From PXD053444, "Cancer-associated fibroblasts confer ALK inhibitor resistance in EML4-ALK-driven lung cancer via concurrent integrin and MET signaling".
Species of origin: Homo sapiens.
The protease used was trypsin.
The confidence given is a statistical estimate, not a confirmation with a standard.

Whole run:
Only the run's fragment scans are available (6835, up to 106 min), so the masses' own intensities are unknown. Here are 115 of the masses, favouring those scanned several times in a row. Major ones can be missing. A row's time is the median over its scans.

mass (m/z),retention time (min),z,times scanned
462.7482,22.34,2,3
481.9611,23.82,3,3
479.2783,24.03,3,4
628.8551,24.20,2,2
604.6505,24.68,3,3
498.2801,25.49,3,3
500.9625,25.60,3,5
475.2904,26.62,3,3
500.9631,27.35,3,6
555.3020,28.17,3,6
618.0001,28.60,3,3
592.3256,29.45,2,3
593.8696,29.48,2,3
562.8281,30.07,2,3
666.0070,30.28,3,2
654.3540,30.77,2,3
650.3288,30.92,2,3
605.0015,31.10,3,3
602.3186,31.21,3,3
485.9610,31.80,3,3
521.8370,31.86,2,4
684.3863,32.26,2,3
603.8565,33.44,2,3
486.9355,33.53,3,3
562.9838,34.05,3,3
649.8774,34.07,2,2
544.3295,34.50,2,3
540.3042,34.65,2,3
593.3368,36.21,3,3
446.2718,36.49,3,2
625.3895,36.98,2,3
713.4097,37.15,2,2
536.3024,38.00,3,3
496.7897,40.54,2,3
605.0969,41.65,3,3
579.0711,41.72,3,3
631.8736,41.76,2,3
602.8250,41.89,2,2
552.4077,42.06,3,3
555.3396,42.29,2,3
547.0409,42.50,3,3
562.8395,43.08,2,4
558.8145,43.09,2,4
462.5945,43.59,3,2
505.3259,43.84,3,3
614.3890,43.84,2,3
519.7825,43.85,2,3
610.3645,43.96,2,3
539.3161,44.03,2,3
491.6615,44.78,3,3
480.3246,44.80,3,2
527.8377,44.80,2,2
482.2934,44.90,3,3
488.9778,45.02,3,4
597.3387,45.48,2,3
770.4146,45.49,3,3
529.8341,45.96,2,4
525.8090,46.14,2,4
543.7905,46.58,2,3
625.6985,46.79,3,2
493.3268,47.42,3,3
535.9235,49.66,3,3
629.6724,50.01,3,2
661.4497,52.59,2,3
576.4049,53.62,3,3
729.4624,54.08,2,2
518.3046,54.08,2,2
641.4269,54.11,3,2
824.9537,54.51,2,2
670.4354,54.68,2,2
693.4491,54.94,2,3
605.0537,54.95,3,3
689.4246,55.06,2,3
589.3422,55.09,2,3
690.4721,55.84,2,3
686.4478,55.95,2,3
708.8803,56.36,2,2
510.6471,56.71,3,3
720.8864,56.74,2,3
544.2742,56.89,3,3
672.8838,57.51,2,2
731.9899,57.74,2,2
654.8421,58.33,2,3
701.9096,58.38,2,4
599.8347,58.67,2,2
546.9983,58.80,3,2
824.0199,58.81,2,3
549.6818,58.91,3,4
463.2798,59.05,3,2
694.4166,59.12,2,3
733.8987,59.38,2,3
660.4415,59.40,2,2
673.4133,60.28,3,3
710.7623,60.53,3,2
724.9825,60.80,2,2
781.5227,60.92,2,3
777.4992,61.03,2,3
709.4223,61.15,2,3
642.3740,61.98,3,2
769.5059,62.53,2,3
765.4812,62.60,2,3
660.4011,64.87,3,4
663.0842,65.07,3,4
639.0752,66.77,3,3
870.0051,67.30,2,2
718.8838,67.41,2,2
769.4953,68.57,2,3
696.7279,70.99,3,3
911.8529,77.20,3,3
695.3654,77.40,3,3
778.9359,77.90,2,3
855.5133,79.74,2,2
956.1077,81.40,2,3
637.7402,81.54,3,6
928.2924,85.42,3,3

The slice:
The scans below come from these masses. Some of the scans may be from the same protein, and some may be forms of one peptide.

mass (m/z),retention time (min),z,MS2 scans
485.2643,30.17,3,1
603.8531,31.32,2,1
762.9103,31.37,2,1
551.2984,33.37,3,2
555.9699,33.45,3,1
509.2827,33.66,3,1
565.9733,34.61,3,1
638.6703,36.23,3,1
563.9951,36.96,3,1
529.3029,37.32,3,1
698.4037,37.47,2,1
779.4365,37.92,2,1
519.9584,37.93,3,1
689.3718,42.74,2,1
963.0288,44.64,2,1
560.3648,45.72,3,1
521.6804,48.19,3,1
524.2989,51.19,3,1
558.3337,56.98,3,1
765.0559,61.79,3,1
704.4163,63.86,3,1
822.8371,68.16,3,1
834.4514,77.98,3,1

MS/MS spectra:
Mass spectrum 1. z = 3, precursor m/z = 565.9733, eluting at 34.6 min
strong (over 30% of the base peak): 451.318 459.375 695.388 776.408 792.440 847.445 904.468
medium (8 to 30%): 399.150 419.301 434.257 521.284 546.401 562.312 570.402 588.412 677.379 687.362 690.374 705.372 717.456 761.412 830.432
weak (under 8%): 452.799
Fragment matches:
ion	m/z
int(GPED)	399.150
b1	434.257
y1	451.318
b2	521.284
y3-H2O	677.379
b4-H2O	687.362
y3	695.388
b4	705.372
b5	776.408
y4	792.440
b6	847.445
b7	904.468
Proposed peptide: [TMTpro]-ESPSAAGPEDK[TMTpro]
Match probability: 99%

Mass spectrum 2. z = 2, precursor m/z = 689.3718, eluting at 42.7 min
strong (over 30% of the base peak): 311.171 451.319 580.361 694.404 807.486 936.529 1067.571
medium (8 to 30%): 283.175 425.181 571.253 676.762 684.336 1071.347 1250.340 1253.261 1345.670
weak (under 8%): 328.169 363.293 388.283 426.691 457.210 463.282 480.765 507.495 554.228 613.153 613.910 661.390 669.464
Fragment matches:
ion	m/z
a3	283.175
b3	311.171
int(PVM)	328.169
b4-NH3	425.181
y1	451.319
int(PVME)	457.210
b5-NH3	554.228
b5	571.253
y2	580.361
b6	684.336
y3	694.404
y4	807.486
y5	936.529
y6	1067.571
Proposed peptide: NPVMELNEK[TMTpro]
Match probability: 99%

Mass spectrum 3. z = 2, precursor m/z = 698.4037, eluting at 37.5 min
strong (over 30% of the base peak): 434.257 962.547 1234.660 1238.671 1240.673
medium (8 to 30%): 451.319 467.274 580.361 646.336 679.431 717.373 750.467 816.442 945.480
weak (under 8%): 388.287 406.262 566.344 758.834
Fragment matches:
ion	m/z
a1	406.262
b1	434.257
y1	451.319
y2	580.361
b3	646.336
y3	679.431
b4	717.373
y4	750.467
b5	816.442
b6	945.480
y6	962.547
Proposed peptide: [TMTpro]-EPDAVEK[TMTpro]
Match probability: 99%

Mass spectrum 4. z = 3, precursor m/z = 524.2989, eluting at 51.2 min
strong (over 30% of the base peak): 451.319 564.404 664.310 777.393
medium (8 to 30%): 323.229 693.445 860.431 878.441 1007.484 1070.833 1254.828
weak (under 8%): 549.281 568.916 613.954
Fragment matches:
ion	m/z
y1	451.319
b2	549.281
y2	564.404
b3	664.310
y3	693.445
b4	777.393
b5-H2O	860.431
b5	878.441
b6	1007.484
Proposed peptide: [TMTpro]-EDDITELK[TMTpro]
Match probability: 99%

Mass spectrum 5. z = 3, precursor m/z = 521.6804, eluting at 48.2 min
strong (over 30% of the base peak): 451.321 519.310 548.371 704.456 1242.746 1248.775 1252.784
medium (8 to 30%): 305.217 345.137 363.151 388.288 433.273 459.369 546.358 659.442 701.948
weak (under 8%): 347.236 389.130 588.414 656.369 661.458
Fragment matches:
ion	m/z
cleaved tag	305.217
b1	433.273
y1	451.321
b2	546.358
y2	548.371
b3	659.442
y3	661.458
Proposed peptide: [TMTpro]-QLLSRLPK[TMTpro]
Match probability: 50%
Competing matches: [TMTpro]-QILSRLPK[TMTpro], 50%

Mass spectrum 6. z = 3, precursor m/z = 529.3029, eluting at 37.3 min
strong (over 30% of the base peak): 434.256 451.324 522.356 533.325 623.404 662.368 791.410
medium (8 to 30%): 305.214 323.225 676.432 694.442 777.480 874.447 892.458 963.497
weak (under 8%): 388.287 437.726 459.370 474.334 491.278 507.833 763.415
Fragment matches:
ion	m/z
cleaved tag	305.214
b1	434.256
y1	451.324
y2	522.356
b2	533.325
y3	623.404
b3	662.368
y4-H2O	676.432
y4	694.442
a4	763.415
y5-H2O	777.480
b4	791.410
b5-H2O	874.447
b5	892.458
b6	963.497
Proposed peptide: [TMTpro]-EVEETATAK[TMTpro]
Match probability: 99%

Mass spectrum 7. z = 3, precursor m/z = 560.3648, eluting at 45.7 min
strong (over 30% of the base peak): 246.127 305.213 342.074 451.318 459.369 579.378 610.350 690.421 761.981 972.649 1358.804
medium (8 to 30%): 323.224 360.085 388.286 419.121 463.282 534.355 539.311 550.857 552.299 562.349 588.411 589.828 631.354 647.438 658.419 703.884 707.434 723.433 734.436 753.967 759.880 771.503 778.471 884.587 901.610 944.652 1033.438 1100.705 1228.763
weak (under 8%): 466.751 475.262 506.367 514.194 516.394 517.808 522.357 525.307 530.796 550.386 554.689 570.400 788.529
Fragment matches:
ion	m/z
cleaved tag	305.213
y1	451.318
b7++	550.857
p-NH3+++	554.689
y2-NH3	562.349
y2	579.378
b3-NH3	658.419
y3	707.434
b4-NH3	771.503
y4	778.471
b4	788.529
b5-NH3	884.587
b5	901.610
a6	944.652
b6	972.649
b7	1100.705
b8	1228.763
Proposed peptide: [TMTpro]-RLTLLAQQK[TMTpro]
Match probability: 98%

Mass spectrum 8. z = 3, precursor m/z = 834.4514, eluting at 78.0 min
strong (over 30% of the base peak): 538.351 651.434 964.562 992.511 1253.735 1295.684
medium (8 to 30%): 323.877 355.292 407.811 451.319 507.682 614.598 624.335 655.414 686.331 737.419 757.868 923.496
Fragment matches:
ion	m/z
y1	451.319
y2	538.351
b3	624.335
y3	651.434
b4	737.419
b5	923.496
y6	964.562
b6-H2O	992.511
b8	1295.684
Proposed peptide: [TMTpro]-TMSLWSWVNQPSELSK[TMTpro]
Match probability: 99%

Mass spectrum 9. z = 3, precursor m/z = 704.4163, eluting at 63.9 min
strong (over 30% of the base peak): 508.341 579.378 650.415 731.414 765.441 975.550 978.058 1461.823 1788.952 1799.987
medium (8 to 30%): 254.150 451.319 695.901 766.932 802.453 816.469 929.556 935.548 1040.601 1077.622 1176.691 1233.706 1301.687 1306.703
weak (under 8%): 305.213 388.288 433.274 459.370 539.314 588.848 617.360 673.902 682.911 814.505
Fragment matches:
ion	m/z
cleaved tag	305.213
b1	433.274
y1	451.319
y2	508.341
b6++	539.314
y3	579.378
b7++	588.848
b8++	617.360
y4	650.415
b9++	673.902
b10++	731.414
y5	765.441
b11++	766.932
b12++	802.453
b4-NH3	816.469
b5-NH3	929.556
y7	935.548
b6	1077.622
b7	1176.691
b8	1233.706
b10	1461.823
Proposed peptide: [TMTpro]-QMRILMVGLDAAGK[TMTpro]
Match probability: 99%

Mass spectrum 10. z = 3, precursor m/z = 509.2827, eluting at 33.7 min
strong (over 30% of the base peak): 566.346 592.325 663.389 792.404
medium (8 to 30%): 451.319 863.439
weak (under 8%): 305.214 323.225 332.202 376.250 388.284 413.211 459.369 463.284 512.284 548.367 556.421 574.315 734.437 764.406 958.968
Fragment matches:
ion	m/z
cleaved tag	305.214
y3++	332.202
b1	376.250
y1	451.319
b2	463.284
y2	566.346
b3-H2O	574.315
b3	592.325
y4	734.437
a5	764.406
b5	792.404
b6	863.439
Proposed peptide: [TMTpro]-ASEAEAPDK[TMTpro]
Match probability: 99%

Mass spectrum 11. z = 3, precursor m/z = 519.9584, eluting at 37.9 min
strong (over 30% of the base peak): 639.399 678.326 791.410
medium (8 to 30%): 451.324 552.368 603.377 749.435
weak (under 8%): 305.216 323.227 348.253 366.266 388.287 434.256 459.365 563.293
Fragment matches:
ion	m/z
cleaved tag	305.216
b1	434.256
y1	451.324
y2	552.368
y3	639.399
b3	678.326
b4	791.410
Proposed peptide: [TMTpro]-EEDLQSTK[TMTpro]
Match probability: 99%

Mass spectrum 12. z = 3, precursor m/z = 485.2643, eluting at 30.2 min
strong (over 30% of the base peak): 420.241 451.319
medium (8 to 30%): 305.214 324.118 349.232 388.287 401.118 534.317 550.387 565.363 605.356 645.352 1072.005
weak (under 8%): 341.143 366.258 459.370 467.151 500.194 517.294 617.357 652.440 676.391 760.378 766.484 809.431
Fragment matches:
ion	m/z
cleaved tag	305.214
int(PQD)	341.143
b1	420.241
y1	451.319
b2	517.294
y2	565.363
a3	617.357
b3	645.352
y3-H2O	676.391
b4	760.378
y4	809.431
Proposed peptide: [TMTpro]-DPQDENK[TMTpro]
Match probability: 99%

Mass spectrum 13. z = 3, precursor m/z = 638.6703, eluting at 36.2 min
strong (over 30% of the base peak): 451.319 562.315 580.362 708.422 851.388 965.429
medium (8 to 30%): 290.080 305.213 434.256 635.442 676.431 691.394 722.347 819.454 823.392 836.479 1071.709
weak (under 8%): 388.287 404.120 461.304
Fragment matches:
ion	m/z
int(C[Carbamidomethyl]E)	290.080
cleaved tag	305.213
int(C[Carbamidomethyl]EN)	404.120
b1	434.256
y1	451.319
b2	562.315
y2	580.362
y3-NH3	691.394
y3	708.422
b3	722.347
y4-NH3	819.454
a4	823.392
y4	836.479
b4	851.388
b5	965.429
Proposed peptide: [TMTpro]-EQC[Carbamidomethyl]ENLQQEK[TMTpro]
Match probability: 99%

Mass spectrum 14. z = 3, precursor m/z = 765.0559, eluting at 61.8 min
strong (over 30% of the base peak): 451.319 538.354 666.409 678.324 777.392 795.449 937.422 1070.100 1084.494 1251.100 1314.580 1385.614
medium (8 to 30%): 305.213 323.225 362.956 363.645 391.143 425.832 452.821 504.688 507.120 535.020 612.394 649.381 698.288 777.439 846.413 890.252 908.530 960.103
Fragment matches:
ion	m/z
cleaved tag	305.213
y1	451.319
y2	538.354
y3-NH3	649.381
y3	666.409
b3	678.324
b4	777.392
y4-H2O	777.439
y4	795.449
y5	908.530
b5	937.422
b6	1084.494
b8	1314.580
b9	1385.614
Proposed peptide: [TMTpro]-EEDVC[Carbamidomethyl]FTEALEQSK[TMTpro]
Match probability: 99%

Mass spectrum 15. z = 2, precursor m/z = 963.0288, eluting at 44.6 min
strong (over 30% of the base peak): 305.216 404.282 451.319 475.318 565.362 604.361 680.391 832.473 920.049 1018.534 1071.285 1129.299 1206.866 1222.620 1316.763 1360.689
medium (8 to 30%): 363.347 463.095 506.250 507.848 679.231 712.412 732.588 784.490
Fragment matches:
ion	m/z
cleaved tag	305.216
b1	404.282
y1	451.319
b2	475.318
y2	565.362
b3	604.361
y3	680.391
b5	832.473
b7	1018.534
y8	1222.620
b10	1360.689
Proposed peptide: [TMTpro]-VAEVEGEQVDNK[TMTpro]
Match probability: 99%

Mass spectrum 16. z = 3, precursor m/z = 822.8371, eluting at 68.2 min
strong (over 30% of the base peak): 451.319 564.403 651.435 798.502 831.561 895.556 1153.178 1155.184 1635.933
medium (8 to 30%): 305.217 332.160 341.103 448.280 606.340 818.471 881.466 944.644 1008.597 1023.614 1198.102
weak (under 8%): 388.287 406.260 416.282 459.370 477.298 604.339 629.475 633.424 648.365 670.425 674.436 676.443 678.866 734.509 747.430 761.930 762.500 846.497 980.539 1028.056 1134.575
Fragment matches:
ion	m/z
cleaved tag	305.217
b1	406.260
y5++	416.282
y1	451.319
b2	477.298
y2	564.403
b8++	604.339
b3	606.340
y4	734.509
b11++	761.930
b12++	818.471
y5	831.561
b5	881.466
y6	944.644
b6	980.539
b16++	1008.597
b12	1635.933
Proposed peptide: [TMTpro]-TAEFQVARTTLLPGLLK[TMTpro]
Match probability: 99%

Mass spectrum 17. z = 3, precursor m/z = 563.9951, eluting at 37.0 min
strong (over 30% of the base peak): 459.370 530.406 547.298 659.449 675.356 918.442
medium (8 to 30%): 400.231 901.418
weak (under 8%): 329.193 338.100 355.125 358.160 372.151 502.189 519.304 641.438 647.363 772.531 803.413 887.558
Fragment matches:
ion	m/z
b3-H2O	641.438
b3	659.449
b4	772.531
y7	803.413
b5	887.558
y8-NH3	901.418
y8	918.442
Proposed peptide: [TMTpro]-LQILDAVSLEER
Match probability: 85%

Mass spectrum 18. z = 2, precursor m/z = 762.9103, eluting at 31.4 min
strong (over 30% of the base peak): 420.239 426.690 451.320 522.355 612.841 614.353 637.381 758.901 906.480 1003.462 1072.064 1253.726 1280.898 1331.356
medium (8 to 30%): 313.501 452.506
Fragment matches:
ion	m/z
b1	420.239
y1	451.320
y2	522.355
y3	637.381
y6	906.480
b7	1003.462
Proposed peptide: [TMTpro]-DAQGPDDAK[TMTpro]
Match probability: 99%

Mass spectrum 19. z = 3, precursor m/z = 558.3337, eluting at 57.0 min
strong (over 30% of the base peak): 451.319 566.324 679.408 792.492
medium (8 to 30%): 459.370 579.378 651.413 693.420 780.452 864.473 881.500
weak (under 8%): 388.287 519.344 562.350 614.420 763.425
Fragment matches:
ion	m/z
y1	451.319
y2-NH3	562.350
b2	566.324
y2	579.378
a3	651.413
b3	679.408
y3	693.420
y4-NH3	763.425
y4	780.452
b4	792.492
y5-NH3	864.473
y5	881.500
Proposed peptide: [TMTpro]-FNILTSNQK[TMTpro]
Match probability: 99%

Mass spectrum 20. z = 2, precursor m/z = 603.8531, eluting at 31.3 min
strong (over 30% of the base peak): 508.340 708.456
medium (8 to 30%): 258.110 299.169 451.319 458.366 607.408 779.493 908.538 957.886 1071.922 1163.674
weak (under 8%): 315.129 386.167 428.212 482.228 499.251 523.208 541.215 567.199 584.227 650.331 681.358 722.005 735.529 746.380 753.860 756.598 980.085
Fragment matches:
ion	m/z
int(QE)	258.110
b3	299.169
int(GQE)	315.129
int(GQEA)	386.167
b4	428.212
y1	451.319
b5-NH3	482.228
b5	499.251
y2	508.340
y3	607.408
b7-H2O	681.358
y4	708.456
y5	779.493
y6	908.538
Proposed peptide: LGQEATVGK[TMTpro]
Match probability: 99%

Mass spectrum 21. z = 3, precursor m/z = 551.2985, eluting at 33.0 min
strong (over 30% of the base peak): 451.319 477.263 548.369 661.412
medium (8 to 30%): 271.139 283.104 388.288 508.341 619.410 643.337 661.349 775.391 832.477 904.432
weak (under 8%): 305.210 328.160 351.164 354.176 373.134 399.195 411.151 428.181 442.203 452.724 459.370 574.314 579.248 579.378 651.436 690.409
Fragment matches:
ion	m/z
int(NEE)	373.134
int(PSNE)	428.181
y1	451.319
b2	477.263
y2	548.369
b3	574.314
y3	619.410
b4-H2O	643.337
b4	661.349
b5	775.391
b6	904.432
Proposed peptide: [TMTpro]-GDPSNEEAPK[TMTpro]
Match probability: 99%

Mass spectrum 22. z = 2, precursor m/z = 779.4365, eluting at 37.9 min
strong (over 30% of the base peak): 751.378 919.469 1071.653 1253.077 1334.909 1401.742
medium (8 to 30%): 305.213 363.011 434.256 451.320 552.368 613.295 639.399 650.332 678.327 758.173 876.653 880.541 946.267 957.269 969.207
The same neutral mass as scan 11, at another charge and at about the same time. Shared peaks include scan 11's b1, b3, y1, y2 and y3.
Fragment matches:
ion	m/z
cleaved tag	305.213
b1	434.256
y1	451.320
y2	552.368
y3	639.399
a3	650.332
b3	678.327
y5	880.541
b5	919.469
Proposed peptide: [TMTpro]-EEDLQSTK[TMTpro]
Match probability: 99%

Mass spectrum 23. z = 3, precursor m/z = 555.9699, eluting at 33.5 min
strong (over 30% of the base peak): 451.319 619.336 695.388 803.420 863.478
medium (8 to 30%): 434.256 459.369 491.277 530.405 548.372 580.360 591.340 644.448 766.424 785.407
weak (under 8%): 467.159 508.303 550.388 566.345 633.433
Fragment matches:
ion	m/z
b1	434.256
y1	451.319
b2	491.277
y2	580.360
a3	591.340
b3	619.336
y3	695.388
y4	766.424
b5-H2O	785.407
b5	803.420
y5	863.478
Proposed peptide: [TMTpro]-EGQPSPADEK[TMTpro]
Match probability: 99%

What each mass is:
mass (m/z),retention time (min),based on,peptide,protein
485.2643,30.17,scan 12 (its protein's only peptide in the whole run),[TMTpro]-DPQDENK[TMTpro],DCUN1D1 (or a close relative) (rests on one peptide)
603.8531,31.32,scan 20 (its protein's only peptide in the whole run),LGQEATVGK[TMTpro],ACLY (rests on one peptide)
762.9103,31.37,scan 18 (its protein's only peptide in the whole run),[TMTpro]-DAQGPDDAK[TMTpro],PDS5B (rests on one peptide)
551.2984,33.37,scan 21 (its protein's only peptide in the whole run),[TMTpro]-GDPSNEEAPK[TMTpro],DIDO1 (rests on one peptide)
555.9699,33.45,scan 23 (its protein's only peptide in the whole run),[TMTpro]-EGQPSPADEK[TMTpro],VPS4B (rests on one peptide)
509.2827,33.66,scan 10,[TMTpro]-ASEAEAPDK[TMTpro],CDKN2AIP
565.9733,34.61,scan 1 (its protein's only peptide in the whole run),[TMTpro]-ESPSAAGPEDK[TMTpro],MAP7D1 (rests on one peptide)
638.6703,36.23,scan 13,[TMTpro]-EQC[Carbamidomethyl]ENLQQEK[TMTpro],GCC2
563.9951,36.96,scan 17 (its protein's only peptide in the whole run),[TMTpro]-LQILDAVSLEER,LONP2 (rests on one peptide)
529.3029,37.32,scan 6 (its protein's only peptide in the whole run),[TMTpro]-EVEETATAK[TMTpro],NCAPG (rests on one peptide)
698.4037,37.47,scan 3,[TMTpro]-EPDAVEK[TMTpro],SVIL
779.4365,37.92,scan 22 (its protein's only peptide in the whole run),[TMTpro]-EEDLQSTK[TMTpro],ERLEC1 (rests on one peptide)
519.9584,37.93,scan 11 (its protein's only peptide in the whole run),[TMTpro]-EEDLQSTK[TMTpro],ERLEC1 (rests on one peptide)
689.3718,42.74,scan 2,NPVMELNEK[TMTpro],ILF3 (or a close relative)
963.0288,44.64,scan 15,[TMTpro]-VAEVEGEQVDNK[TMTpro],LETM1
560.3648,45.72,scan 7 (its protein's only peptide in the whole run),[TMTpro]-RLTLLAQQK[TMTpro],ACSL4 (rests on one peptide)
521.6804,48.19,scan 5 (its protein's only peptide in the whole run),[TMTpro]-QLLSRLPK[TMTpro] (I or L uncertain),EIF2AK4 (or a close relative) (rests on one peptide)
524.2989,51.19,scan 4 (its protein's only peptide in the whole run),[TMTpro]-EDDITELK[TMTpro],RAP1GDS1 (rests on one peptide)
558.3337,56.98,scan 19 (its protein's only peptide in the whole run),[TMTpro]-FNILTSNQK[TMTpro],STAT2 (rests on one peptide)
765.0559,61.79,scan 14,[TMTpro]-EEDVC[Carbamidomethyl]FTEALEQSK[TMTpro],SVIL
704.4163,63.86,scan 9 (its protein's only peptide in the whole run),[TMTpro]-QMRILMVGLDAAGK[TMTpro],ARF4 (or a close relative) (rests on one peptide)
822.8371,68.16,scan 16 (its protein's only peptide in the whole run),[TMTpro]-TAEFQVARTTLLPGLLK[TMTpro],FARSB (rests on one peptide)
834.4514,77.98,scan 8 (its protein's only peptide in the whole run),[TMTpro]-TMSLWSWVNQPSELSK[TMTpro],MTMR9 (rests on one peptide)

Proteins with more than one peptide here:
- Scans 3 and 14: 2 peptides of Supervillin (SVIL, O95425). These scans cover residues 142-148 and 440-453 of its 2214 residues.